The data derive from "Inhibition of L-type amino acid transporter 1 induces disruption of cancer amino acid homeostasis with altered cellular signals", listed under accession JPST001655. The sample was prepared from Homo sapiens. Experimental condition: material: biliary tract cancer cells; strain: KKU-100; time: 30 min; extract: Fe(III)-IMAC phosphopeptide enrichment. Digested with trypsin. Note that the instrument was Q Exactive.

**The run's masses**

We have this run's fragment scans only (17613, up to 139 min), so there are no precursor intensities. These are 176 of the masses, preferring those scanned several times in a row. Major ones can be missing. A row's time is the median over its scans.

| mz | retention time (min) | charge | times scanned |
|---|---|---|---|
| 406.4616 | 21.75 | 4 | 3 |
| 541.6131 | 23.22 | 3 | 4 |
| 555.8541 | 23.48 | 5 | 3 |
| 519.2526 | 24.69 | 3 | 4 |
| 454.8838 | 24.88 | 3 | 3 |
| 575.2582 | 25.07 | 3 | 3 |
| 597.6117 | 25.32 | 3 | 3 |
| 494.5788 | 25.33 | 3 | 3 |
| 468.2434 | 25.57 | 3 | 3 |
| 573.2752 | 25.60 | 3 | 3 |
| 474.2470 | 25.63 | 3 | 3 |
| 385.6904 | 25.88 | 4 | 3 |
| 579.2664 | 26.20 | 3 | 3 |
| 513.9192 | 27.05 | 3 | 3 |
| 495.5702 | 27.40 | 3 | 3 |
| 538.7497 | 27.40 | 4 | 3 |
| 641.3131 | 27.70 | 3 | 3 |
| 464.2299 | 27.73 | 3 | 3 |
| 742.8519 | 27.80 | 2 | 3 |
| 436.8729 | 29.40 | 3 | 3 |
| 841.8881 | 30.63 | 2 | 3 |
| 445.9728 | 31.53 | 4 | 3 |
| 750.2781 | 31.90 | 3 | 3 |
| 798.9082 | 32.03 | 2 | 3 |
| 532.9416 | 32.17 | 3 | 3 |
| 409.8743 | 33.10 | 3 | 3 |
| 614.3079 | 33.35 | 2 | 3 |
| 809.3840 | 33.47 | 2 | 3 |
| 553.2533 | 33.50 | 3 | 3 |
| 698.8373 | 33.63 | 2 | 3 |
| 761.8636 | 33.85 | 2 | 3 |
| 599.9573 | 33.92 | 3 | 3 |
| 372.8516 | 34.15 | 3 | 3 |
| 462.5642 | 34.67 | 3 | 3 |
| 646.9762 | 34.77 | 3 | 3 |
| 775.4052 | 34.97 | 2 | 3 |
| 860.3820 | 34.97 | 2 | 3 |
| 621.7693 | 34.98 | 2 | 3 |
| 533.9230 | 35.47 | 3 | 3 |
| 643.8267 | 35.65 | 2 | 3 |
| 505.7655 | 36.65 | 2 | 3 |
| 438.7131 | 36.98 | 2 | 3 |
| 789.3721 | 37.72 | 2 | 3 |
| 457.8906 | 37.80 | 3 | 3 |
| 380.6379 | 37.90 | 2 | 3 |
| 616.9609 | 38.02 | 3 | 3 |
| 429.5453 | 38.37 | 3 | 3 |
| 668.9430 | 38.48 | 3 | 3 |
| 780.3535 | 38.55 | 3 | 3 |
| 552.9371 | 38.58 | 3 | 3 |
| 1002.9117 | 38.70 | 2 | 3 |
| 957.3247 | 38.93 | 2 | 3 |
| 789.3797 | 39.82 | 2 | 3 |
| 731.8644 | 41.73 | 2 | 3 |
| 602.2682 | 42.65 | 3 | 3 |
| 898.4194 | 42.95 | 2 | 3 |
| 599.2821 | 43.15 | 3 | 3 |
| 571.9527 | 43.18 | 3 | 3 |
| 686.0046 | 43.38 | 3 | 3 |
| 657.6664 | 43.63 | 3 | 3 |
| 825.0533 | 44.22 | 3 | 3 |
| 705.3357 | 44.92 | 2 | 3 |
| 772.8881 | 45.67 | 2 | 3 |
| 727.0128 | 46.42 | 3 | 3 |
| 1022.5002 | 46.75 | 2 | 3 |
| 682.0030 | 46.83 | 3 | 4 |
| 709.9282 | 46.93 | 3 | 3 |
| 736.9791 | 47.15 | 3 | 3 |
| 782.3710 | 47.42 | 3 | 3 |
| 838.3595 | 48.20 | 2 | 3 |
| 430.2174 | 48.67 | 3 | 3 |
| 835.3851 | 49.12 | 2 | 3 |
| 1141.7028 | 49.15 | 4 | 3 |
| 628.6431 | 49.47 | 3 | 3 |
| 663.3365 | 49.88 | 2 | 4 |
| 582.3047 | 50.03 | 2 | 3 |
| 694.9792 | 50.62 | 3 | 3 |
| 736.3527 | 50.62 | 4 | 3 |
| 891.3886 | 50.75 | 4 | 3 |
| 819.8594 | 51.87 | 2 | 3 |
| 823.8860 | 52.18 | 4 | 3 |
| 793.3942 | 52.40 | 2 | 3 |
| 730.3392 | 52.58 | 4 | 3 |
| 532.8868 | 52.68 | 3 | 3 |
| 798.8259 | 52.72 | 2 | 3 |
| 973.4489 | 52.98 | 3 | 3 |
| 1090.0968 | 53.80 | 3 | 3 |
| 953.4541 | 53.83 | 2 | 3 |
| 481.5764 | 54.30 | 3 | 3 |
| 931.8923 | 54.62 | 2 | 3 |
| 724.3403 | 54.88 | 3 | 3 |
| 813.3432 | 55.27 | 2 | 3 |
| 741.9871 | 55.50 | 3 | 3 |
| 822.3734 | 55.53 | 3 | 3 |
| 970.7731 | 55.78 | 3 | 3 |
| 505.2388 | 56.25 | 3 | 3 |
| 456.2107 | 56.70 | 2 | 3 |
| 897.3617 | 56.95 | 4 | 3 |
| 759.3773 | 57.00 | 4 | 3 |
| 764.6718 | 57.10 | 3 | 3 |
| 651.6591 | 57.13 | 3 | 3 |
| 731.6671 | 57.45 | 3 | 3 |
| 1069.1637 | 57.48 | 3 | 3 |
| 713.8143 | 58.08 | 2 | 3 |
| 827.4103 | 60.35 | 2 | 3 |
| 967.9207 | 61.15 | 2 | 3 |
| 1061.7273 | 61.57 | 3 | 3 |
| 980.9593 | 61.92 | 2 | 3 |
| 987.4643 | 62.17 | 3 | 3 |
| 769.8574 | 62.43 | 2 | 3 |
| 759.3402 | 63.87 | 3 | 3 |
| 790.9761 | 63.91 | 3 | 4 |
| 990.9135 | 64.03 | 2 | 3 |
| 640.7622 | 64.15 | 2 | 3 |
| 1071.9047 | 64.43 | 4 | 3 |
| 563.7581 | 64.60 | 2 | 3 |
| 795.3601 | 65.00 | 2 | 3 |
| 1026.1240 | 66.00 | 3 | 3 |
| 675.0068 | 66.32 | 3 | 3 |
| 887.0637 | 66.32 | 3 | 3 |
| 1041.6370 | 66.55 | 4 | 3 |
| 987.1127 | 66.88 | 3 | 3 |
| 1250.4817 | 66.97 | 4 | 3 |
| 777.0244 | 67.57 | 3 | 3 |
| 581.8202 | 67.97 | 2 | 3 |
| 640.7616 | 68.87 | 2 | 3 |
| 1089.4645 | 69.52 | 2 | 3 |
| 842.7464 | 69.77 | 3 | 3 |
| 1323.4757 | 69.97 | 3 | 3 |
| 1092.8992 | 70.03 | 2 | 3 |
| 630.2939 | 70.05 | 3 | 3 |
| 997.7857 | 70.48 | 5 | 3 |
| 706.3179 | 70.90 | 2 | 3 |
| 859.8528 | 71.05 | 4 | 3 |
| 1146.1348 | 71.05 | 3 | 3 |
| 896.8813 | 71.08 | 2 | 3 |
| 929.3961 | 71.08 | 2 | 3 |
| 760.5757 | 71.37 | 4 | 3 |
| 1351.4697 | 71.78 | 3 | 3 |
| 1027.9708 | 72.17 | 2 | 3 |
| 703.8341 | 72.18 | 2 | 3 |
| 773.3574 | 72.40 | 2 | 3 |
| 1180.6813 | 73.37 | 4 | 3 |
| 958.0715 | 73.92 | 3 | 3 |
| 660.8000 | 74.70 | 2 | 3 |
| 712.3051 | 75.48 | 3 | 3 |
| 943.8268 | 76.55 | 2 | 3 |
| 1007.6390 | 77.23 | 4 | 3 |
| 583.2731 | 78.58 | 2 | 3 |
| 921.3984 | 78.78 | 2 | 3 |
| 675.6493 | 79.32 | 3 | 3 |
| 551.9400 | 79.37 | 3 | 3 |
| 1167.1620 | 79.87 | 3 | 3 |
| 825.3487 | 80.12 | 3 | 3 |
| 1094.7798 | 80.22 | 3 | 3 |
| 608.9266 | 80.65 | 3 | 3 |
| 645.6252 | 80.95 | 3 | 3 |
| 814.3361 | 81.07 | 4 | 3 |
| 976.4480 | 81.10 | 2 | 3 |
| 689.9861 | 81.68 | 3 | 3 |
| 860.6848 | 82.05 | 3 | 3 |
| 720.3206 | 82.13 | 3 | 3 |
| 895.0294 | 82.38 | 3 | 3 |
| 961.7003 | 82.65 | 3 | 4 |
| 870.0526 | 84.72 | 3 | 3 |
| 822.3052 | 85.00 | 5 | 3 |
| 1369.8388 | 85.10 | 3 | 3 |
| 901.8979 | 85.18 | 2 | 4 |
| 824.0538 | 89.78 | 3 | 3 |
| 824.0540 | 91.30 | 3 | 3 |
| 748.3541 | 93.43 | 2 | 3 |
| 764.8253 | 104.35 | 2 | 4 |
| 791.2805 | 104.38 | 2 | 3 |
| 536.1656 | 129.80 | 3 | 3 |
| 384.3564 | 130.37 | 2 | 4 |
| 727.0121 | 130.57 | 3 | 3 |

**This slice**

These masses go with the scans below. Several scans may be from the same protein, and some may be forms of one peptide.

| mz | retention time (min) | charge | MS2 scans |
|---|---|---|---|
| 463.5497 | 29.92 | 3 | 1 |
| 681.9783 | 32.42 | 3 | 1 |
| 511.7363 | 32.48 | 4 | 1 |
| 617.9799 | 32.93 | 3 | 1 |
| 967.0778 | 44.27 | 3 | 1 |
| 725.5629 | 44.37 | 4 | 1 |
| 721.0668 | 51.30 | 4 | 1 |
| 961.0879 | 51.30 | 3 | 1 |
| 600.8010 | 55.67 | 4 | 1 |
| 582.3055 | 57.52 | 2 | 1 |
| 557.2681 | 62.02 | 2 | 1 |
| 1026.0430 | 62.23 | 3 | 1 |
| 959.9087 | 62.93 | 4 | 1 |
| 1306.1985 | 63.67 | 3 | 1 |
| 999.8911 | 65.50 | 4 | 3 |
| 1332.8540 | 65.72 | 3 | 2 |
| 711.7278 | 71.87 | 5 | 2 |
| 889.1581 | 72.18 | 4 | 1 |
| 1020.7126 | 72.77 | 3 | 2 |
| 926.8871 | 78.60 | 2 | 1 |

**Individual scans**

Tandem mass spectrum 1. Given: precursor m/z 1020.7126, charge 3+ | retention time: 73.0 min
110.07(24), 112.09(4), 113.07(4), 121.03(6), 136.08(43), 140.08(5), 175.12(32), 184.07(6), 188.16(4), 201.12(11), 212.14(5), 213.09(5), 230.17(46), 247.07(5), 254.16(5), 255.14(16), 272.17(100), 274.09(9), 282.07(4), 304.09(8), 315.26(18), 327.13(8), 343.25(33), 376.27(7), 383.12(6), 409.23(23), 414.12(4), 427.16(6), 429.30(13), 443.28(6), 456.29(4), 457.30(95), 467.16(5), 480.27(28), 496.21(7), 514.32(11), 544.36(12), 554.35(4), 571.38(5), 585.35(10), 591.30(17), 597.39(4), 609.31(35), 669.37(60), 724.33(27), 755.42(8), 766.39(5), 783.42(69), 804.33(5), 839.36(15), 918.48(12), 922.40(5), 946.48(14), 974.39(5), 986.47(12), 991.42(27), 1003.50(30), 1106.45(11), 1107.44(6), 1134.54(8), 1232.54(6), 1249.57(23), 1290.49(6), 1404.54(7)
Marked peaks:
y1 +R: 175.12
y2 +P: 272.17
y3 +H: 409.23
y4 +A: 480.27
y5 +E: 609.31
y6 +D: 724.33
y7 +D: 839.36
b1 +[+229.1629]-I: 343.25
b2 +N: 457.30
b3 +P: 554.35
b4 +D: 669.37
b5 +N: 783.42
b6 +Y: 946.48
b7 +G: 1003.50
b8 +M: 1134.54
b9 +D: 1249.57
y2-H2O: 254.16
y2-NH3: 255.14
y5-H2O: 591.30
y8-H3PO4: 922.40
b5-NH3: 766.39
b7-NH3: 986.47
b9-NH3: 1232.54
a1: 315.26
a2: 429.30
a5: 755.42
a6: 918.48
internal-PD: 213.09
internal-MD: 247.07
internal-GMD: 304.09
internal-NPD: 327.13
internal-YGMD: 467.16
imm(H): 110.07
imm(R-NH3): 112.09
imm(Y): 136.08
tag ion: 230.17
Rank 1: [+229.1629]-INPDNYGMDLNS[+79.9663]DDS[+79.9663]T[+79.9663]DDEAHPR [good, 90%]
Source protein: Inner centromere protein (INCENP, Q9NQS7)

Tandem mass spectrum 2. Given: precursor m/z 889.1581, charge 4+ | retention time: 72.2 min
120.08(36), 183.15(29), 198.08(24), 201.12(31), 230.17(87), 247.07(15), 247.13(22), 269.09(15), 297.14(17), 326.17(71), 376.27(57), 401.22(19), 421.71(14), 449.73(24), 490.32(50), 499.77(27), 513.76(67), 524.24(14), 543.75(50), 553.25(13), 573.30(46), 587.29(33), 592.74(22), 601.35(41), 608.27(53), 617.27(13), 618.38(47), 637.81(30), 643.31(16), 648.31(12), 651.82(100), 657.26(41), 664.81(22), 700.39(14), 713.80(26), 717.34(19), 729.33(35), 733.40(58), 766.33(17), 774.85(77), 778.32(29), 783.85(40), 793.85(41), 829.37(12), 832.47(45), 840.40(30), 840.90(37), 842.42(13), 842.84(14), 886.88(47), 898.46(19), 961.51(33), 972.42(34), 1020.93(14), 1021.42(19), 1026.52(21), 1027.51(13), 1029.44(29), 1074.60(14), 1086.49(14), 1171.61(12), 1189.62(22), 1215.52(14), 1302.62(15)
Marked peaks:
y1 +K[+229.1629]: 376.27
y2 +N: 490.32
y3 +Q: 618.38
y4 +D: 733.40
y5 +V: 832.47
y6 +E: 961.51
y7 +I: 1074.60
y8 +D: 1189.62
y10^2+ +PI: 700.39
b7^2+: 592.74
b8^2+ +E: 657.26
b9^2+ +L: 713.80
b10^2+ +E: 778.32
b11^2+ +E: 842.84
b15^2+: 1020.93
y3-NH3: 601.35
y8-H2O: 1171.61
b5-H3PO4: 842.42
b5-H3PO4^2+: 421.71
b7-H3PO4: 1086.49
b7-H3PO4^2+: 543.75
b8-H3PO4: 1215.52
b8-H3PO4^2+: 608.27
b9-H3PO4^2+: 664.81
b10-H3PO4^2+: 729.33
b11-H3PO4^2+: 793.85
b12-H3PO4^2+: 829.37
internal-PID: 326.17
tag ion: 230.17
b15^2+ isotope: 1021.42
Rank 1: [+229.1629]-EREES[+79.9663]EDELEEANGNNPIDIEVDQNK[+229.1629] [firm, 99%]
Source protein: REST corepressor 1 (RCOR1, Q9UKL0)

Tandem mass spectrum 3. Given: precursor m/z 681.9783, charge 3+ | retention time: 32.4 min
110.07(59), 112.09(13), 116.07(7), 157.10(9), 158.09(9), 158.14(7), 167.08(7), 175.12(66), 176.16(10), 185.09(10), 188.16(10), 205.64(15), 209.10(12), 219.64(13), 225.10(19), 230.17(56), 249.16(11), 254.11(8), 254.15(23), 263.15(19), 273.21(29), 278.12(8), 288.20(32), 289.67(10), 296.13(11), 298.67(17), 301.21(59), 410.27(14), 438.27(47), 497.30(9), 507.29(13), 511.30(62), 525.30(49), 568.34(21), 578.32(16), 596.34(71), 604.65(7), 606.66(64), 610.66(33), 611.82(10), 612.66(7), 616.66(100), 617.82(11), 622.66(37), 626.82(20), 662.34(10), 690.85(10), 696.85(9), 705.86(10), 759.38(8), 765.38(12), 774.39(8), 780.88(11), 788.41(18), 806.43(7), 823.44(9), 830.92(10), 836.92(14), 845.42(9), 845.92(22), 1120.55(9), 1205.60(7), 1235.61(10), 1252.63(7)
Marked peaks:
y1 +R: 175.12
y2 +I: 288.20
y6: 765.38
b1 +[+229.1629]-A: 301.21
b2 +H: 438.27
b2^2+: 219.64
b3 +S: 525.30
b3^2+: 263.15
b4 +A: 596.34
b4^2+: 298.67
y1-NH3: 158.09
y5-H3PO4: 511.30
y5-H2O^2+: 296.13
b3-H2O: 507.29
b3-H2O^2+: 254.15
b4-H2O: 578.32
b4-H2O^2+: 289.67
a1: 273.21
a2: 410.27
a3: 497.30
a4: 568.34
internal-HS: 225.10
imm(H): 110.07
imm(R-NH3): 112.09
tag ion: 230.17
Rank 1: [+229.1629]-AHSAPS[+79.9663]SGTSSRPGS[+79.9663]IR [speculative, 25%]; or [+229.1629]-AHSAPSS[+79.9663]GTSSRPGS[+79.9663]IR [speculative, 20%]; or [+229.1629]-AHSAPSSGTSS[+79.9663]RPGS[+79.9663]IR [speculative, 20%]; or [+229.1629]-AHSAPSSGTS[+79.9663]SRPGS[+79.9663]IR [speculative, 20%]; or something unlisted [speculative, 15%]
Source protein: Kinesin-like protein KIFC3 (KIFC3, Q9BVG8), if the peptide is right

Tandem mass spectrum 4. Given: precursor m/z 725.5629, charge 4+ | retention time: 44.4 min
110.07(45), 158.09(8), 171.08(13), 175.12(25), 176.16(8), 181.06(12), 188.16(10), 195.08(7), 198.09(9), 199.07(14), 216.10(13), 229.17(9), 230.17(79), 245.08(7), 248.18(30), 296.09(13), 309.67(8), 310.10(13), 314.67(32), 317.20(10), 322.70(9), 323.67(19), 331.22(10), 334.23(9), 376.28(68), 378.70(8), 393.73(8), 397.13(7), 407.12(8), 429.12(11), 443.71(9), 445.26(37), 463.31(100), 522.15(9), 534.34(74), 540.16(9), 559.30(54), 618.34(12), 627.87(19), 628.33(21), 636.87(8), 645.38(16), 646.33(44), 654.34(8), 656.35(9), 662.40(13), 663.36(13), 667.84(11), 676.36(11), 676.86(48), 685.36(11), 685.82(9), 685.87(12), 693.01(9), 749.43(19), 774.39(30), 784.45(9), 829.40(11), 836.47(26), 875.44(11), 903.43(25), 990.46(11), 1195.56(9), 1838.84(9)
Marked peaks:
y1 +K[+229.1629]: 376.28
y2 +S: 463.31
y3 +A: 534.34
y4 +Q: 662.40
y5 +S: 749.43
y6 +S: 836.47
b1 +[+229.1629]-S: 317.20
b2 +Q: 445.26
b3 +N: 559.30
b4 +S: 646.33
b5 +Q: 774.39
b6 +E: 903.43
b7 +S: 990.46
y4-NH3: 645.38
y4-H2O^2+: 322.70
b4-H2O: 628.33
a4: 618.34
a6: 875.44
internal-SQ-H2O: 198.09
internal-SQ: 216.10
internal-DE: 245.08
tag ion: 230.17
Rank 1: [+229.1629]-SQNSQEST[+79.9663]ADESEDDMSSQASK[+229.1629] [tentative, 55%]; or [+229.1629]-SQNSQESTADES[+79.9663]EDDMSSQASK[+229.1629] [tentative, 40%]; or [+229.1629]-SQNSQES[+79.9663]TADESEDDMSSQASK[+229.1629] [speculative, 5%]
Source protein: Fanconi anemia group D2 protein (FANCD2, Q9BXW9)

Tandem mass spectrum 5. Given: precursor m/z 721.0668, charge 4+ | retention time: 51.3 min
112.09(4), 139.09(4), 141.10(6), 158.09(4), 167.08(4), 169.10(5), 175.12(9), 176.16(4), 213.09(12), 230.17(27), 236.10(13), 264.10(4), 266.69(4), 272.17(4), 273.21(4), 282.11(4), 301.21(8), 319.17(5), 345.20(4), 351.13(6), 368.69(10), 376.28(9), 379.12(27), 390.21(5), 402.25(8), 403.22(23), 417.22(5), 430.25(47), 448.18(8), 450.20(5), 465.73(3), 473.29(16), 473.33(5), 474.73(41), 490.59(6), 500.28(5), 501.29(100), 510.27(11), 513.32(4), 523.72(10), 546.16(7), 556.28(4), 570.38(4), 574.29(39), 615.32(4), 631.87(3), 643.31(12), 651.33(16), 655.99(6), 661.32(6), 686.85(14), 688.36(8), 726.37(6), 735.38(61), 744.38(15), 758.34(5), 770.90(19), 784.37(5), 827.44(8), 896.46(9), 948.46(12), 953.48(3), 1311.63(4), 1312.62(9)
Marked peaks:
y1 +R: 175.12
y3 +SG: 319.17
y4 +A: 390.21
y6 +PS: 574.29
y13^2+: 784.37
b1 +[+229.1629]-A: 301.21
b2 +E: 430.25
b3 +A: 501.29
y1-NH3: 158.09
y6-H2O: 556.28
y7-H3PO4: 643.31
y8-H3PO4: 758.34
y11-H3PO4^2+: 651.33
y12-H3PO4^2+: 686.85
y13-H3PO4^2+: 735.38
y14-H3PO4^2+: 770.90
a1: 273.21
a2: 402.25
a3: 473.29
internal-AP-CO: 141.10
internal-AP: 169.10
internal-PD: 213.09
internal-PAGK[+229.1629]ED: 827.44
imm(R-NH3): 112.09
tag ion: 230.17
Rank 1: [+229.1629]-AEAPS[+79.9663]S[+79.9663]PDVAPAGK[+229.1629]EDS[+79.9663]PSASGR [good, 95%]
Source protein: PHD and RING finger domain-containing protein 1 (PHRF1, Q9P1Y6)

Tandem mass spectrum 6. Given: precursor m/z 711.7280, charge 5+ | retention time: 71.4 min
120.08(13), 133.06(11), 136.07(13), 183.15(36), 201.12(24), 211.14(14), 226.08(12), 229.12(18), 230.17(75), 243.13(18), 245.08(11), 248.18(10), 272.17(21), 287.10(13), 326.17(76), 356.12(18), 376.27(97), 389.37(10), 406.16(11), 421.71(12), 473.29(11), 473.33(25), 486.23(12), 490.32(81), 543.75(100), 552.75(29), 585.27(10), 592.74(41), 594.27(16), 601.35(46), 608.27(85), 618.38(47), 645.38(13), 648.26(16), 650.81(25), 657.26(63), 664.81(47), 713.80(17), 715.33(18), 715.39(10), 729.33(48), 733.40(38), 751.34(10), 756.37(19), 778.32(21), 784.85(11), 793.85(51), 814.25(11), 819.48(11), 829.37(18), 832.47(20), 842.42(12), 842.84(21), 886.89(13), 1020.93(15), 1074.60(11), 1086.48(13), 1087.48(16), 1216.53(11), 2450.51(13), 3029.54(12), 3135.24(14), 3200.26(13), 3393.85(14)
Against scan 2, this peptide measures about 1.00 Da heavier. The peaks in common include scan 2's b10^2+, b11^2+, y1, y2, y3, y4, y5 and y7.
Marked peaks:
y1 +K[+229.1629]: 376.27
y2 +N: 490.32
y3 +Q: 618.38
y4 +D: 733.40
y5 +V: 832.47
y7 +IE: 1074.60
b7^2+: 592.74
b8^2+ +E: 657.26
b9^2+ +L: 713.80
b10^2+ +E: 778.32
b11^2+ +E: 842.84
y2-NH3: 473.29
y3-NH3: 601.35
y4-H2O: 715.39
b4-NH3: 756.37
b5-H3PO4: 842.42
b5-H3PO4^2+: 421.71
b6-H3PO4^2+: 486.23
b7-H3PO4: 1086.48
b7-H3PO4^2+: 543.75
b8-H3PO4^2+: 608.27
b8-H2O^2+: 648.26
b9-H3PO4^2+: 664.81
b10-H3PO4^2+: 729.33
b11-H3PO4^2+: 793.85
b12-H3PO4^2+: 829.37
b13-H3PO4^2+: 886.89
internal-PI-CO: 183.15
internal-ID-CO: 201.12
internal-PI: 211.14
internal-ID: 229.12
internal-EL: 243.13
internal-ED: 245.08
internal-N[+0.9840]GN: 287.10
internal-PID: 326.17
tag ion: 230.17
b7-H3PO4 isotope: 1087.48
Rank 1: [+229.1629]-EREES[+79.9663]EDELEEAN[+0.9840]GNNPIDIEVDQNK[+229.1629] [fair, 80%]; or [+229.1629]-EREES[+79.9663]EDELEEANGNNPIDIEVDQNK[+229.1629] via the M+1 peak [speculative, 5%]; or something unlisted [speculative, 15%]
Source protein: REST corepressor 1 (RCOR1, Q9UKL0)

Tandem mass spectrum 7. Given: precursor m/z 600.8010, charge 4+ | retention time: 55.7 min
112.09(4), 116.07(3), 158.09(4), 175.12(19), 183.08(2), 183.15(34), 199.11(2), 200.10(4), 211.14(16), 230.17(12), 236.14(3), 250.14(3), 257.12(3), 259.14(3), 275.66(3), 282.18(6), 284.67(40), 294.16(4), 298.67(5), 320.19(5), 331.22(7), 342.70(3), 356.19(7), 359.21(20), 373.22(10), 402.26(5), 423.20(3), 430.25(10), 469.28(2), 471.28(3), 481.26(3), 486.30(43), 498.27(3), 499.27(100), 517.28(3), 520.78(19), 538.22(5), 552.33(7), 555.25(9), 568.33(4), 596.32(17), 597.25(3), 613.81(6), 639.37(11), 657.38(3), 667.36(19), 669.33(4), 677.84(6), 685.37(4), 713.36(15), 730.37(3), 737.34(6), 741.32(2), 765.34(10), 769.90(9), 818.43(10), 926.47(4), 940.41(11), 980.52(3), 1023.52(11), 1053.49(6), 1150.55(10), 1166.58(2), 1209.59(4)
Marked peaks:
y1 +R: 175.12
y3 +PT: 373.22
y4 +L: 486.30
y6 +ED: 730.37
y9^2+ +PGR: 520.78
y11^2+ +GE: 613.81
y12^2+ +Q: 677.84
y13^2+ +A: 713.36
y14^2+ +L: 769.90
y15^2+ +P: 818.43
b1 +[+229.1629]-E: 359.21
b2 +A: 430.25
b3 +S[+79.9663]: 597.25
b5 +PA: 765.34
y1-NH3: 158.09
y2-NH3: 259.14
y3-NH3: 356.19
y4-NH3: 469.28
y8-NH3: 926.47
y9-NH3: 1023.52
y11-NH3: 1209.59
y12-NH3^2+: 669.33
b3-H3PO4: 499.27
b4-H3PO4: 596.32
b5-H3PO4: 667.36
a1: 331.22
a2: 402.26
a5: 737.34
internal-PL-CO: 183.15
internal-PT: 199.11
internal-AQ: 200.10
internal-PL: 211.14
internal-AQG: 257.12
internal-APL: 282.18
internal-PGRED: 555.25
imm(R-NH3): 112.09
tag ion: 230.17
Rank 1: [+229.1629]-EAS[+79.9663]PAPLAQGEPGREDLPTR [firm, 99%]
Source protein: PHD and RING finger domain-containing protein 1 (PHRF1, Q9P1Y6)

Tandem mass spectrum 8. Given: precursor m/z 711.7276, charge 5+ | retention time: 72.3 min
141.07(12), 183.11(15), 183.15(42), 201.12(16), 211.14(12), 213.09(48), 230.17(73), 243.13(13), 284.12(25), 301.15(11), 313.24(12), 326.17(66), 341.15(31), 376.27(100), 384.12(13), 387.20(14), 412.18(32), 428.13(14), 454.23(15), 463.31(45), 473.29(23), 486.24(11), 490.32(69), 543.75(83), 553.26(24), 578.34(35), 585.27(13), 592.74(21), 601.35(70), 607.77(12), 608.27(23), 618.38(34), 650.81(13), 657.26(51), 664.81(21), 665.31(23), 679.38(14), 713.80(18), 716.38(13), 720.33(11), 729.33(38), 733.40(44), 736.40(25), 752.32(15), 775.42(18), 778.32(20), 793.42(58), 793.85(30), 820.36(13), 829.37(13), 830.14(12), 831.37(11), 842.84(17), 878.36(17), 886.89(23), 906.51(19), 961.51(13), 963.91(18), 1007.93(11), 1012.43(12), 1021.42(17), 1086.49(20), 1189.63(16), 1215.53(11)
Compared with scan 2, the neutral mass is about 1.00 Da heavier. Recurring here: scan 2's b10^2+, b11^2+, y1, y2, y3, y4, y6 and y8.
Marked peaks:
y1 +K[+229.1629]: 376.27
y2 +N: 490.32
y3 +Q: 618.38
y4 +D: 733.40
y6 +EV: 961.51
y8 +DI: 1189.63
b4^2+: 387.20
b7^2+ +S[+79.9663]ED: 592.74
b8^2+ +E: 657.26
b9^2+ +L: 713.80
b10^2+ +E: 778.32
b11^2+ +E: 842.84
b12^2+ +A: 878.36
y2-NH3: 473.29
y3-NH3: 601.35
y4-NH3: 716.38
b6-H3PO4^2+: 486.24
b7-H3PO4: 1086.49
b7-H3PO4^2+: 543.75
b8-H3PO4: 1215.53
b8-H3PO4^2+: 608.27
b9-H3PO4^2+: 664.81
b10-H3PO4^2+: 729.33
b11-H3PO4^2+: 793.85
b12-H3PO4^2+: 829.37
b13-H3PO4^2+: 886.89
internal-PI-CO: 183.15
internal-PI: 211.14
internal-EL: 243.13
internal-PID: 326.17
tag ion: 230.17
b9-H3PO4^2+ isotope: 665.31
Rank 1: [+229.1629]-EREES[+79.9663]EDELEEAN[+0.9840]GNNPIDIEVDQNK[+229.1629] [fair, 80%]; or something unlisted [speculative, 20%]
Source protein: REST corepressor 1 (RCOR1, Q9UKL0), if the peptide is right

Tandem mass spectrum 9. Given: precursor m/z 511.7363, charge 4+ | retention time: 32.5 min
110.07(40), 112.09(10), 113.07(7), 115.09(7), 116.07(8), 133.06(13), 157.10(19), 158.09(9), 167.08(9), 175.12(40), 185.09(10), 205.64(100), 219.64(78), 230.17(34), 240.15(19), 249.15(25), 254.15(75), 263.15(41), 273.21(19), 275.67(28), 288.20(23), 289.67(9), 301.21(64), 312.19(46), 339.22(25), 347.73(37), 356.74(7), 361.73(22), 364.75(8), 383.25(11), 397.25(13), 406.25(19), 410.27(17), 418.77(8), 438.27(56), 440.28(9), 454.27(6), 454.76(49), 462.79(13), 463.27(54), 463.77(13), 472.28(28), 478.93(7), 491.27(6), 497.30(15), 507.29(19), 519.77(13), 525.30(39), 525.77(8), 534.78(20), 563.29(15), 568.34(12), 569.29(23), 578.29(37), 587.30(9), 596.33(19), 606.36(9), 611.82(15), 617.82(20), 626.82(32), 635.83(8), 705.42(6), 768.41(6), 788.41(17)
Marked peaks:
y1 +R: 175.12
y2 +I: 288.20
b1 +[+229.1629]-A: 301.21
b2 +H: 438.27
b2^2+: 219.64
b3 +S: 525.30
b3^2+: 263.15
b4 +A: 596.33
y1-NH3: 158.09
b3-H2O: 507.29
b3-H2O^2+: 254.15
b4-H2O^2+: 289.67
a1: 273.21
a2: 410.27
a3: 497.30
a4: 568.34
imm(H): 110.07
imm(R-NH3): 112.09
tag ion: 230.17
Rank 1: [+229.1629]-AHSAPS[+79.9663]S[+79.9663]GTSSRPGSIR [speculative, 10%]; or [+229.1629]-AHSAPSS[+79.9663]GTS[+79.9663]SRPGSIR [speculative, 10%]; or [+229.1629]-AHSAPS[+79.9663]SGTS[+79.9663]SRPGSIR [speculative, 10%]; or [+229.1629]-AHSAPS[+79.9663]SGT[+79.9663]SSRPGSIR [speculative, 5%]; or something unlisted [fair, 65%]
Source protein: Kinesin-like protein KIFC3 (KIFC3, Q9BVG8), if the peptide is right

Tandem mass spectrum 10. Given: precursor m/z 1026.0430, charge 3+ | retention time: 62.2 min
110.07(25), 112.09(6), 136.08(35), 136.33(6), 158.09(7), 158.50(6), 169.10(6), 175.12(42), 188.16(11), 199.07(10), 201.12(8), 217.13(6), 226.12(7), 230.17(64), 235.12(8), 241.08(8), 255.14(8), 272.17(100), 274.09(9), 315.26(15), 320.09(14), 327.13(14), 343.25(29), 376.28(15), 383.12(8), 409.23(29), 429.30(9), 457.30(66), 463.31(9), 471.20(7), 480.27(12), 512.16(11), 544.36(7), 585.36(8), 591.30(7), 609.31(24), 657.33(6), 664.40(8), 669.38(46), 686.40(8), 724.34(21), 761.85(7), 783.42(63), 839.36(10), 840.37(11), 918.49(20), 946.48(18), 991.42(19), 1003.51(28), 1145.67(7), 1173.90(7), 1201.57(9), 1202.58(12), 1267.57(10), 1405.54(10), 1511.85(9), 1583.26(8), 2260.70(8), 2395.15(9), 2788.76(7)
Relative to scan 1, this peptide measures about 15.99 Da heavier. Shared peaks include scan 1's b7, y1, y2, y3, y4, y5, y6 and y7.
Marked peaks:
y1 +R: 175.12
y2 +P: 272.17
y3 +H: 409.23
y4 +A: 480.27
y5 +E: 609.31
y6 +D: 724.34
y7 +D: 839.36
b1 +[+229.1629]-I: 343.25
b2 +N: 457.30
b4 +PD: 669.38
b5 +N: 783.42
b6 +Y: 946.48
b7 +G: 1003.51
y1-NH3: 158.09
y2-NH3: 255.14
y5-H2O: 591.30
b9-CH4SO: 1201.57
a1: 315.26
a2: 429.30
a6: 918.49
internal-HP: 235.12
internal-GM[+15.9949]D: 320.09
internal-NPD: 327.13
imm(H): 110.07
imm(R-NH3): 112.09
imm(Y): 136.08
tag ion: 230.17
b9-CH4SO isotope: 1202.58
Rank 1: [+229.1629]-INPDNYGM[+15.9949]DLNS[+79.9663]DDS[+79.9663]T[+79.9663]DDEAHPR [good, 85%]; or something unlisted [speculative, 15%]
Source protein: Inner centromere protein (INCENP, Q9NQS7)

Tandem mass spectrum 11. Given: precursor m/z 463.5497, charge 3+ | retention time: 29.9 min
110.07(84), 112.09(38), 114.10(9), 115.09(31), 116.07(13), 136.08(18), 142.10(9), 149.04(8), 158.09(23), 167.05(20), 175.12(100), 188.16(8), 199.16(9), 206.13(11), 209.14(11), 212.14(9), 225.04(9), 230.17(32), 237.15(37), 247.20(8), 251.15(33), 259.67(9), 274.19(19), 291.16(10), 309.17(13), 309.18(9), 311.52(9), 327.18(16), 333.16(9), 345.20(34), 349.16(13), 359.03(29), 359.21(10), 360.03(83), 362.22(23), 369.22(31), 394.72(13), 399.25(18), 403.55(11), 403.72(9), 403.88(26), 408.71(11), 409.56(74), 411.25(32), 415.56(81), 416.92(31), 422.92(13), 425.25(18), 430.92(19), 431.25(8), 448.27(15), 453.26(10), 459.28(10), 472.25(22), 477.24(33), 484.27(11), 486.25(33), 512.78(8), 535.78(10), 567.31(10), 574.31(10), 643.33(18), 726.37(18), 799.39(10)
Marked peaks:
y1 +R: 175.12
y2 +V: 274.19
y3 +H: 411.25
y3^2+: 206.13
y4 +Y: 574.31
b1 +[+229.1629]-D: 345.20
b2^2+ +R: 251.15
y1-NH3: 158.09
y5-H3PO4: 643.33
b2-NH3: 484.27
imm(H): 110.07
imm(R-NH3): 112.09
imm(Y): 136.08
tag ion: 230.17
Rank 1: [+229.1629]-DRM[+15.9949]S[+79.9663]YHVR [good, 95%]
Source protein: Myc-associated zinc finger protein (MAZ, P56270) (or a close relative)

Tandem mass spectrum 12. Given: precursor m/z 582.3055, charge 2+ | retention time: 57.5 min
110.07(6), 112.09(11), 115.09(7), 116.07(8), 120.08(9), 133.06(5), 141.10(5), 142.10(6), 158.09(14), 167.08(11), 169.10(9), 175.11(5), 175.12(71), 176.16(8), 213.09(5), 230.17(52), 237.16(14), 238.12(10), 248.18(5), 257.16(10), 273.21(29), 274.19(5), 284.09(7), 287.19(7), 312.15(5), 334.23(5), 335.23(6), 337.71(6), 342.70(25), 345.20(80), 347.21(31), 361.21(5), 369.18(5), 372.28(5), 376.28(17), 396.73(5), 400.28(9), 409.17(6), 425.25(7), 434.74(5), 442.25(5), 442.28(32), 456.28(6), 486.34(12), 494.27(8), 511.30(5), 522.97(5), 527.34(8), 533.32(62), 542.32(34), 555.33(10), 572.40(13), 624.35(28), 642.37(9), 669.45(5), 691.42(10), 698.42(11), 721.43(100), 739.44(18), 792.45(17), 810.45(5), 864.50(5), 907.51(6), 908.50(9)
Marked peaks:
y1 +R: 175.12
y2 +V: 274.19
y4 +PA: 442.28
b1 +[+229.1629]-D: 345.20
b2 +P: 442.25
b3 +L: 555.33
y1-NH3: 158.09
y2-NH3: 257.16
y4-NH3: 425.25
y5-H3PO4: 511.30
y7-H3PO4: 721.43
b4-H3PO4: 624.35
b6-H3PO4: 792.45
a3: 527.34
precursor-H3PO4^2+: 533.32
internal-PA-CO: 141.10
internal-PA: 169.10
imm(R-NH3): 112.09
tag ion: 230.17
Rank 1: [+229.1629]-DPLS[+79.9663]PAVR [firm, 99%]
Source protein: Mitochondrial fission regulator 2 (MTFR2, Q6P444)

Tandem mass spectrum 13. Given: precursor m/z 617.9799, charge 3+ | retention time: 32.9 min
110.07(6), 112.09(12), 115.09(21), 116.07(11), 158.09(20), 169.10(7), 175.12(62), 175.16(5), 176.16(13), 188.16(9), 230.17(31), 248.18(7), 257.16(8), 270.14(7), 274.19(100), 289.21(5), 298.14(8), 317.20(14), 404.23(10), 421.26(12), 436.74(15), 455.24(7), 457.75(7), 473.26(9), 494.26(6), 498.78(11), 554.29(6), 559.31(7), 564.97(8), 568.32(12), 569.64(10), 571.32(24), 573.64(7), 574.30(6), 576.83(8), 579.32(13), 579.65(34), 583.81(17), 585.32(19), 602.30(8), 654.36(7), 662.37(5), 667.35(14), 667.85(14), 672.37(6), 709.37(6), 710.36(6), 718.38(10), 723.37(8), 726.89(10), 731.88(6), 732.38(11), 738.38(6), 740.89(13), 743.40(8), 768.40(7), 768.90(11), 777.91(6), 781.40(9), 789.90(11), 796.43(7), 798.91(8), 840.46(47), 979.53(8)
Marked peaks:
y1 +R: 175.12
y2 +V: 274.19
y5 +PAE: 571.32
y6 +T: 672.37
y7 +A: 743.40
y8 +P: 840.46
y9^2+ +R: 498.78
y10^2+ +R: 576.83
b1 +[+229.1629]-S: 317.20
b2 +S: 404.23
y1-NH3: 158.09
y2-NH3: 257.16
y5-NH3: 554.29
y6-H2O: 654.36
y9-NH3: 979.53
y10-NH3^2+: 568.32
b3-H3PO4: 473.26
b4-H3PO4: 602.30
b6-H3PO4^2+: 457.75
b12-H3PO4^2+: 740.89
a1: 289.21
precursor-H3PO4^3+: 585.32
internal-PA: 169.10
internal-PAT: 270.14
internal-PAE: 298.14
imm(R-NH3): 112.09
tag ion: 230.17
Rank 1: [+229.1629]-SSS[+79.9663]ERRPATPAEVR [good, 90%]; or [+229.1629]-SS[+79.9663]SERRPATPAEVR [speculative, 5%]
Source protein: SH2 domain-containing adapter protein B (SHB, Q15464)

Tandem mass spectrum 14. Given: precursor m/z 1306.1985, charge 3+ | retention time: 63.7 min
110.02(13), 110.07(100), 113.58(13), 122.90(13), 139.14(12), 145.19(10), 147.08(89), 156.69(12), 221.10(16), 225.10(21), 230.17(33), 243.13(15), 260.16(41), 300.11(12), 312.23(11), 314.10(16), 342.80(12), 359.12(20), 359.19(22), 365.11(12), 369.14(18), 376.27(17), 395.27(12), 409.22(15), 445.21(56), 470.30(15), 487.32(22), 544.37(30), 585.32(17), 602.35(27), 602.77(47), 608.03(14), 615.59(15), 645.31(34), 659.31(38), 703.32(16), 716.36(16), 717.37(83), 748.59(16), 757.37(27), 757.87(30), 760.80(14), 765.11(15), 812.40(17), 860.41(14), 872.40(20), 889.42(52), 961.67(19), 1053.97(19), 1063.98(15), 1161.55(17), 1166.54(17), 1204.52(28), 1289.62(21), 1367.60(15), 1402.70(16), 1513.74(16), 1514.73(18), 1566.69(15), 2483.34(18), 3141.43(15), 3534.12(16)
Marked peaks:
y1 +Q: 147.08
y2 +L: 260.16
b2 +[+229.1629]-TR: 487.32
b3 +D: 602.35
b4 +D: 717.37
b4^2+: 359.19
b6 +GD: 889.42
b6^2+: 445.21
b9 +EEG: 1204.52
b9^2+: 602.77
b10^2+ +L: 659.31
y2-NH3: 243.13
b3-NH3: 585.32
b5-NH3: 757.37
b6-NH3: 872.40
internal-HS: 225.10
internal-ADDG: 359.12
imm(H): 110.07
tag ion: 230.17
Rank 1: [+229.1629]-TRDDGDEEGLLT[+79.9663]HSEEELEHS[+79.9663]QDTDADDGALQ [tentative, 40%]; or [+229.1629]-TRDDGDEEGLLT[+79.9663]HSEEELEHSQDT[+79.9663]DADDGALQ [speculative, 25%]; or [+229.1629]-TRDDGDEEGLLT[+79.9663]HS[+79.9663]EEELEHSQDTDADDGALQ [speculative, 20%]; or something unlisted [speculative, 15%]
Source protein: Isoform 1 of RNA-binding protein Raly (RALY, Q9UKM9-2) (or a close relative)

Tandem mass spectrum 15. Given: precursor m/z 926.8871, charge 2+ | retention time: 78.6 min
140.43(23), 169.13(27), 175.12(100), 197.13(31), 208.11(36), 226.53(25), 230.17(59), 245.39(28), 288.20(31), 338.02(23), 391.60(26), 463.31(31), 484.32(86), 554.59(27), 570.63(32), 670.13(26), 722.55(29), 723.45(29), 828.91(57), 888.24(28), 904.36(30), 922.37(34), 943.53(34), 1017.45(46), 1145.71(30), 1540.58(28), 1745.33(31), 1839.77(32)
Marked peaks:
y1 +R: 175.12
y2 +I: 288.20
y4 +PV: 484.32
b8-H3PO4: 904.36
b9-H3PO4: 1017.45
Rank 1: [+42.0106]-MDRS[+79.9663]GFGEISS[+79.9663]PVIR [tentative, 55%]; or [+42.0106]-MDRSGFGEIS[+79.9663]S[+79.9663]PVIR [speculative, 30%]; or something unlisted [speculative, 15%]
Source protein: Nuclear pore complex protein Nup107 (NUP107, P57740)

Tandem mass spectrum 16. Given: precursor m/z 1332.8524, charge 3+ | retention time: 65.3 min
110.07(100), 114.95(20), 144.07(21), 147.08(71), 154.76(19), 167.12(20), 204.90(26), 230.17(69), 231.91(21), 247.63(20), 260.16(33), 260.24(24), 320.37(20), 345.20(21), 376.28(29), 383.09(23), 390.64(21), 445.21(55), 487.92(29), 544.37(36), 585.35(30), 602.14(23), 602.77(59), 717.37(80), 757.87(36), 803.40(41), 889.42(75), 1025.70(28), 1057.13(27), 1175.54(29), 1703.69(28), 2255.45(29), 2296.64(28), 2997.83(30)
Marked peaks:
y1 +Q: 147.08
y2 +L: 260.16
b4: 717.37
b6 +GD: 889.42
b6^2+: 445.21
b9^2+ +EEG: 602.77
imm(H): 110.07
tag ion: 230.17
Rank 1: [+229.1629]-TRDDGDEEGLLT[+79.9663]HS[+79.9663]EEELEHS[+79.9663]QDTDADDGALQ [speculative, 15%]; or [+229.1629]-TRDDGDEEGLLTHS[+79.9663]EEELEHS[+79.9663]QDT[+79.9663]DADDGALQ [speculative, 15%]; or [+229.1629]-TRDDGDEEGLLT[+79.9663]HS[+79.9663]EEELEHSQDT[+79.9663]DADDGALQ [speculative, 10%]; or [+229.1629]-TRDDGDEEGLLT[+79.9663]HSEEELEHS[+79.9663]QDT[+79.9663]DADDGALQ [speculative, 10%]; or something unlisted [tentative, 50%]
Source protein: Isoform 1 of RNA-binding protein Raly (RALY, Q9UKM9-2) (or a close relative), if the peptide is right

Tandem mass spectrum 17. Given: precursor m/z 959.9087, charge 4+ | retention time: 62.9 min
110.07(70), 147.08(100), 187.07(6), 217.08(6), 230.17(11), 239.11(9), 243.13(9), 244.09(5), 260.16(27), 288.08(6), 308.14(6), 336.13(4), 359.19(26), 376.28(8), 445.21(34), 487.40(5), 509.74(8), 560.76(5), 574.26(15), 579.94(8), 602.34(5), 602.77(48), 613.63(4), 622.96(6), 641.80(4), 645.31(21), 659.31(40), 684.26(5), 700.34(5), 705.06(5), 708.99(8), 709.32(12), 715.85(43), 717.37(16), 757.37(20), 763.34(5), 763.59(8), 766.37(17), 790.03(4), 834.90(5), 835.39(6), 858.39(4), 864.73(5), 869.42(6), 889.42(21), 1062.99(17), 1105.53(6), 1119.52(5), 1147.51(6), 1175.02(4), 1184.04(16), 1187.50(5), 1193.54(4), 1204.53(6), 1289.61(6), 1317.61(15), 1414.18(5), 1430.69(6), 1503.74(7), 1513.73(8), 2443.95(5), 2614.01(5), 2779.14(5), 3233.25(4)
Marked peaks:
y1 +Q: 147.08
y2 +L: 260.16
b3 +[+229.1629]-TRD: 602.34
b4 +D: 717.37
b4^2+: 359.19
b6 +GD: 889.42
b6^2+: 445.21
b7^2+ +E: 509.74
b8 +E: 1147.51
b8^2+: 574.26
b9 +G: 1204.53
b9^2+: 602.77
b10 +L: 1317.61
b10^2+: 659.31
b11 +L: 1430.69
b11^2+: 715.85
b12^2+ +T: 766.37
b13^2+ +H: 834.90
y2-NH3: 243.13
b4-NH3: 700.34
b5-NH3: 757.37
b9-NH3: 1187.50
b12-H2O: 1513.73
b14-H3PO4^2+: 869.42
b17-H3PO4^2+: 1062.99
b18-H3PO4^2+: 1119.52
b19-H3PO4^2+: 1184.04
a10: 1289.61
internal-EG: 187.07
internal-DT: 217.08
internal-TH: 239.11
internal-QD: 244.09
internal-DDG: 288.08
imm(H): 110.07
tag ion: 230.17
Rank 1: [+229.1629]-TRDDGDEEGLLTHS[+79.9663]EEELEHSQDTDADDGALQ [firm, 98%]
Source protein: Isoform 1 of RNA-binding protein Raly (RALY, Q9UKM9-2) (or a close relative)

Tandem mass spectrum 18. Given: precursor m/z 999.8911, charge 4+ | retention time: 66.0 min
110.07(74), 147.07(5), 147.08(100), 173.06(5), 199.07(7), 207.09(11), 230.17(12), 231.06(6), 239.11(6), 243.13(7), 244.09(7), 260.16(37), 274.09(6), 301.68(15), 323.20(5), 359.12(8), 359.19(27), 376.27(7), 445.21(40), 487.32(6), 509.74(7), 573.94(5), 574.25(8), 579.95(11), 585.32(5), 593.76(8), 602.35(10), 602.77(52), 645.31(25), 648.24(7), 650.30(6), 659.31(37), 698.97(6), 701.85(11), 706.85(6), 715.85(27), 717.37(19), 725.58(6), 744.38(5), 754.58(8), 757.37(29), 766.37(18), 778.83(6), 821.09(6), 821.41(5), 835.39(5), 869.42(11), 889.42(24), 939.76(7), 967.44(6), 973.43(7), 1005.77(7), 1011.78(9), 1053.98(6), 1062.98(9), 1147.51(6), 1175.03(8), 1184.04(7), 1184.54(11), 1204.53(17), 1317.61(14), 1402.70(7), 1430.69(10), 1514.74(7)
Relative to scan 17, this peptide measures about 159.93 Da heavier. The peaks in common include that scan's b9^2+, b10, b10^2+, b11, b11^2+, b12^2+, y1 and y2.
Marked peaks:
y1 +Q: 147.08
y2 +L: 260.16
b2 +[+229.1629]-TR: 487.32
b3 +D: 602.35
b3^2+: 301.68
b4 +D: 717.37
b4^2+: 359.19
b6 +GD: 889.42
b6^2+: 445.21
b7^2+ +E: 509.74
b8 +E: 1147.51
b8^2+: 574.25
b9 +G: 1204.53
b9^2+: 602.77
b10 +L: 1317.61
b10^2+: 659.31
b11 +L: 1430.69
b11^2+: 715.85
b12^2+ +T: 766.37
y2-NH3: 243.13
b3-NH3: 585.32
b5-NH3: 757.37
b9-H2O^2+: 593.76
b10-H2O^2+: 650.30
b11-H2O^2+: 706.85
b14-H3PO4^2+: 869.42
b17-H3PO4^2+: 1062.98
b19-H3PO4^2+: 1184.04
a11: 1402.70
internal-DG: 173.06
internal-DD: 231.06
internal-TH: 239.11
internal-QD: 244.09
internal-ADDG: 359.12
imm(H): 110.07
tag ion: 230.17
b19-H3PO4^2+ isotope: 1184.54
Rank 1: [+229.1629]-TRDDGDEEGLLTHS[+79.9663]EEELEHS[+79.9663]QDT[+79.9663]DADDGALQ [fair, 70%]; or [+229.1629]-TRDDGDEEGLLT[+79.9663]HSEEELEHS[+79.9663]QDT[+79.9663]DADDGALQ [speculative, 20%]
Source protein: Isoform 1 of RNA-binding protein Raly (RALY, Q9UKM9-2) (or a close relative)

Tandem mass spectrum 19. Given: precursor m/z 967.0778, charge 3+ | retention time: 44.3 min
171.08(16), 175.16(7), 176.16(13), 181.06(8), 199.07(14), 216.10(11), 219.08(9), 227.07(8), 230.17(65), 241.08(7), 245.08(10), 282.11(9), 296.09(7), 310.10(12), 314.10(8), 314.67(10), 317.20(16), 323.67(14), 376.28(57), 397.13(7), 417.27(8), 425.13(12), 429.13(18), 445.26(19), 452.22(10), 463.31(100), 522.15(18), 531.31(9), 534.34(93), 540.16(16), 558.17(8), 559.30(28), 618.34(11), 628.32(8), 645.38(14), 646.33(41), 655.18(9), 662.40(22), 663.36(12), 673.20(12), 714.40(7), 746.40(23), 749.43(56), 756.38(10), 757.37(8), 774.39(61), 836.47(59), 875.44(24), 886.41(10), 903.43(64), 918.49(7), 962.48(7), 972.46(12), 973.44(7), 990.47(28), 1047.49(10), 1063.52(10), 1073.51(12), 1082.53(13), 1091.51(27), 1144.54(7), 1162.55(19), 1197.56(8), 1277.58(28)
Marked peaks:
y1 +K[+229.1629]: 376.28
y2 +S: 463.31
y3 +A: 534.34
y4 +Q: 662.40
y5 +S: 749.43
y6 +S: 836.47
y8 +DM: 1082.53
y9 +D: 1197.56
b1 +[+229.1629]-S: 317.20
b2 +Q: 445.26
b3 +N: 559.30
b4 +S: 646.33
b5 +Q: 774.39
b6 +E: 903.43
b7 +S: 990.47
b8 +T: 1091.51
b9 +A: 1162.55
b10 +D: 1277.58
y4-NH3: 645.38
b4-H2O: 628.32
b5-H2O: 756.38
b5-NH3: 757.37
b6-NH3: 886.41
b7-H2O: 972.46
b7-NH3: 973.44
b8-H2O: 1073.51
b9-H2O: 1144.54
a2: 417.27
a3: 531.31
a4: 618.34
a5: 746.40
a6: 875.44
a7: 962.48
a8: 1063.52
internal-SQ: 216.10
internal-MS: 219.08
internal-DE-H2O: 227.07
internal-DE: 245.08
tag ion: 230.17
Rank 1: [+229.1629]-SQNSQESTADES[+79.9663]EDDMSSQASK[+229.1629] [firm, 99%]
Source protein: Fanconi anemia group D2 protein (FANCD2, Q9BXW9)

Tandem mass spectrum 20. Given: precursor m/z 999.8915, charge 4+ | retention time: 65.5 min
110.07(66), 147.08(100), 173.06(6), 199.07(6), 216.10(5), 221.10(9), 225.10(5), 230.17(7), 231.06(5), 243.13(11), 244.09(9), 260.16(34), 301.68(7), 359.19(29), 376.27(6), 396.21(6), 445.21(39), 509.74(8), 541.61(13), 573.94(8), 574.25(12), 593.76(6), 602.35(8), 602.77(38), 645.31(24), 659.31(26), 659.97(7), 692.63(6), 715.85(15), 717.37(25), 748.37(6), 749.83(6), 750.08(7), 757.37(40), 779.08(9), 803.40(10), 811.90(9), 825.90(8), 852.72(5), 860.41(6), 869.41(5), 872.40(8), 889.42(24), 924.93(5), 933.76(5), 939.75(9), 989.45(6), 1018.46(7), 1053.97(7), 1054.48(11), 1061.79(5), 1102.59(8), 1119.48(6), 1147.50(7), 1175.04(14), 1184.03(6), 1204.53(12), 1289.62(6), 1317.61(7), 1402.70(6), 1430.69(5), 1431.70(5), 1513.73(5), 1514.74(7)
Against scan 17, this peptide measures about 159.93 Da heavier. Shared peaks include scan 17's b9, b9^2+, b10, b10^2+, b11, b11^2+, y1 and y2.
Marked peaks:
y1 +Q: 147.08
y2 +L: 260.16
b3 +[+229.1629]-TRD: 602.35
b3^2+: 301.68
b4 +D: 717.37
b4^2+: 359.19
b6 +GD: 889.42
b6^2+: 445.21
b7 +E: 1018.46
b7^2+: 509.74
b8 +E: 1147.50
b8^2+: 574.25
b9 +G: 1204.53
b9^2+: 602.77
b10 +L: 1317.61
b10^2+: 659.31
b11 +L: 1430.69
b11^2+: 715.85
y2-NH3: 243.13
b5-NH3: 757.37
b6-NH3: 872.40
b9-H2O^2+: 593.76
b12-H3PO4: 1513.73
b13-H3PO4^2+: 825.90
b14-H3PO4^2+: 869.41
b19-H3PO4^2+: 1184.03
a10: 1289.62
a11: 1402.70
internal-DG: 173.06
internal-QD-CO: 216.10
internal-HS: 225.10
internal-DD: 231.06
internal-QD: 244.09
imm(H): 110.07
tag ion: 230.17
b11 isotope: 1431.70
b12-H3PO4 isotope: 1514.74
Rank 1: [+229.1629]-TRDDGDEEGLLT[+79.9663]HSEEELEHS[+79.9663]QDT[+79.9663]DADDGALQ [fair, 80%]; or something unlisted [speculative, 20%]
Source protein: Isoform 1 of RNA-binding protein Raly (RALY, Q9UKM9-2) (or a close relative), if the peptide is right

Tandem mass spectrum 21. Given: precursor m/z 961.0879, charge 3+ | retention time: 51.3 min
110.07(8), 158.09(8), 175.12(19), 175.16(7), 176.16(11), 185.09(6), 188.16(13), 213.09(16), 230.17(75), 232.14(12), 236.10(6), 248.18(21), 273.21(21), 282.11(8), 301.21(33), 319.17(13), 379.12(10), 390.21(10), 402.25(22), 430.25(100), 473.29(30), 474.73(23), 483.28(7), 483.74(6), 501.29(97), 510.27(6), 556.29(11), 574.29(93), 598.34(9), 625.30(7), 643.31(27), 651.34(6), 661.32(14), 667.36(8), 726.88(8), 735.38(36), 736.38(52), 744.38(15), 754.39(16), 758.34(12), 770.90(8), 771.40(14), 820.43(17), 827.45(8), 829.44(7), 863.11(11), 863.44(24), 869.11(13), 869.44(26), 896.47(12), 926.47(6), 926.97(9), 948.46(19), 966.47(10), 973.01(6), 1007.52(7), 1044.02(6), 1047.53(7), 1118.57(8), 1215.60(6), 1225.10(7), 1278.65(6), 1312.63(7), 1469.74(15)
The same neutral mass and time as scan 5, whose b2, b3, y3, y4 and y6 are here too. So this is probably the same peptide, although on its own this scan gives no match.
Marked peaks: none made
Rank 1: no reliable match

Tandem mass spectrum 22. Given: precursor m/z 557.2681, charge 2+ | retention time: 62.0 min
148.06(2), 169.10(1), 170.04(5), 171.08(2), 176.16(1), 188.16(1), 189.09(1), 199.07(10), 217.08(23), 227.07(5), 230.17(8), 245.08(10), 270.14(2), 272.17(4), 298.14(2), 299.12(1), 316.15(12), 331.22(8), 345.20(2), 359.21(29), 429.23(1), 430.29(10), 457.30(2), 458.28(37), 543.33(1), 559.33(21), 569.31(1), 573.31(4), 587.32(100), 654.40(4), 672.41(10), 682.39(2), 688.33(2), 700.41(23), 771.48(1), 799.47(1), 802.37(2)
Marked peaks:
y1 +E: 148.06
b1 +[+229.1629]-E: 359.21
b2 +V: 458.28
b3 +E: 587.32
b4 +L: 700.41
b5 +V: 799.47
y2-H3PO4: 217.08
y3-H3PO4: 316.15
y4-H3PO4: 429.23
b3-H2O: 569.31
b4-H2O: 682.39
a1: 331.22
a2: 430.29
a3: 559.33
a4: 672.41
a5: 771.48
tag ion: 230.17
Rank 1: [+229.1629]-EVELVS[+79.9663]E [firm, 99%]
Source protein: H/ACA ribonucleoprotein complex subunit DKC1 (DKC1, O60832)

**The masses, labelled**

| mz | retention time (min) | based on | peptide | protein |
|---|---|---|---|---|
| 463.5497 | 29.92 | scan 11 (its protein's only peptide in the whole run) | [+229.1629]-DRM[+15.9949]S[+79.9663]YHVR | MAZ (or a close relative) (rests on one peptide) |
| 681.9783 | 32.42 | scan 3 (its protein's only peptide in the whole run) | [+229.1629]-AHSAPS[+79.9663]SGTSSRPGS[+79.9663]IR (only a guess) | KIFC3, if the peptide is right (rests on one peptide) |
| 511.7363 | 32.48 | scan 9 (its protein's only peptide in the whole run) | [+229.1629]-AHSAPS[+79.9663]S[+79.9663]GTSSRPGSIR (only a guess) | KIFC3, if the peptide is right (rests on one peptide) |
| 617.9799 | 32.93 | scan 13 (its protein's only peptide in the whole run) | [+229.1629]-SSS[+79.9663]ERRPATPAEVR (site uncertain) | SHB (rests on one peptide) |
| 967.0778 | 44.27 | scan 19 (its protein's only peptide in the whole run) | [+229.1629]-SQNSQESTADES[+79.9663]EDDMSSQASK[+229.1629] | FANCD2 (rests on one peptide) |
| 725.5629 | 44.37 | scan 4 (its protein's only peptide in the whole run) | [+229.1629]-SQNSQEST[+79.9663]ADESEDDMSSQASK[+229.1629] (site uncertain) | FANCD2 (rests on one peptide) |
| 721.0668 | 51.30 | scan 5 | [+229.1629]-AEAPS[+79.9663]S[+79.9663]PDVAPAGK[+229.1629]EDS[+79.9663]PSASGR | PHRF1 |
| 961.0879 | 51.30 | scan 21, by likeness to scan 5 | [+229.1629]-AEAPS[+79.9663]S[+79.9663]PDVAPAGK[+229.1629]EDS[+79.9663]PSASGR | PHRF1 |
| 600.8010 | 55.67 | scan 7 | [+229.1629]-EAS[+79.9663]PAPLAQGEPGREDLPTR | PHRF1 |
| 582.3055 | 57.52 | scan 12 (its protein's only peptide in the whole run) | [+229.1629]-DPLS[+79.9663]PAVR | MTFR2 (rests on one peptide) |
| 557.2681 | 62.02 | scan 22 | [+229.1629]-EVELVS[+79.9663]E | DKC1 |
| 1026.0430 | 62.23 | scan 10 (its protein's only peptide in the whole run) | [+229.1629]-INPDNYGM[+15.9949]DLNS[+79.9663]DDS[+79.9663]T[+79.9663]DDEAHPR | INCENP (rests on one peptide) |
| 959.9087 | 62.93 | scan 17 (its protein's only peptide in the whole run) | [+229.1629]-TRDDGDEEGLLTHS[+79.9663]EEELEHSQDTDADDGALQ | RALY (or a close relative) (rests on one peptide) |
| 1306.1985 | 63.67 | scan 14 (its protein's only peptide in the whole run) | [+229.1629]-TRDDGDEEGLLT[+79.9663]HSEEELEHS[+79.9663]QDTDADDGALQ (site uncertain) | RALY (or a close relative) (rests on one peptide) |
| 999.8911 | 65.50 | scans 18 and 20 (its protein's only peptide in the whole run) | [+229.1629]-TRDDGDEEGLLT[+79.9663]HSEEELEHS[+79.9663]QDT[+79.9663]DADDGALQ (uncertain) | RALY (or a close relative), if the peptide is right (rests on one peptide) |
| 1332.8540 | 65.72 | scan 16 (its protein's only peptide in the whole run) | [+229.1629]-TRDDGDEEGLLT[+79.9663]HS[+79.9663]EEELEHS[+79.9663]QDTDADDGALQ (only a guess) | RALY (or a close relative), if the peptide is right (rests on one peptide) |
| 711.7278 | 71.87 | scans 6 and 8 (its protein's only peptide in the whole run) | [+229.1629]-EREES[+79.9663]EDELEEAN[+0.9840]GNNPIDIEVDQNK[+229.1629] (uncertain) | RCOR1 (rests on one peptide) |
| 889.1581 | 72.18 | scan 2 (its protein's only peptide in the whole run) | [+229.1629]-EREES[+79.9663]EDELEEANGNNPIDIEVDQNK[+229.1629] | RCOR1 (rests on one peptide) |
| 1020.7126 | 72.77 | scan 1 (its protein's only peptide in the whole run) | [+229.1629]-INPDNYGMDLNS[+79.9663]DDS[+79.9663]T[+79.9663]DDEAHPR | INCENP (rests on one peptide) |
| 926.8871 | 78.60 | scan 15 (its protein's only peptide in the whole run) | [+42.0106]-MDRS[+79.9663]GFGEISS[+79.9663]PVIR (site uncertain) | NUP107 (rests on one peptide) |

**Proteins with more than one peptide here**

- Scans 5 and 7: 2 peptides of PHD and RING finger domain-containing protein 1 (PHRF1, Q9P1Y6). These scans cover residues 1200-1219 and 1355-1377 of its 1649 residues.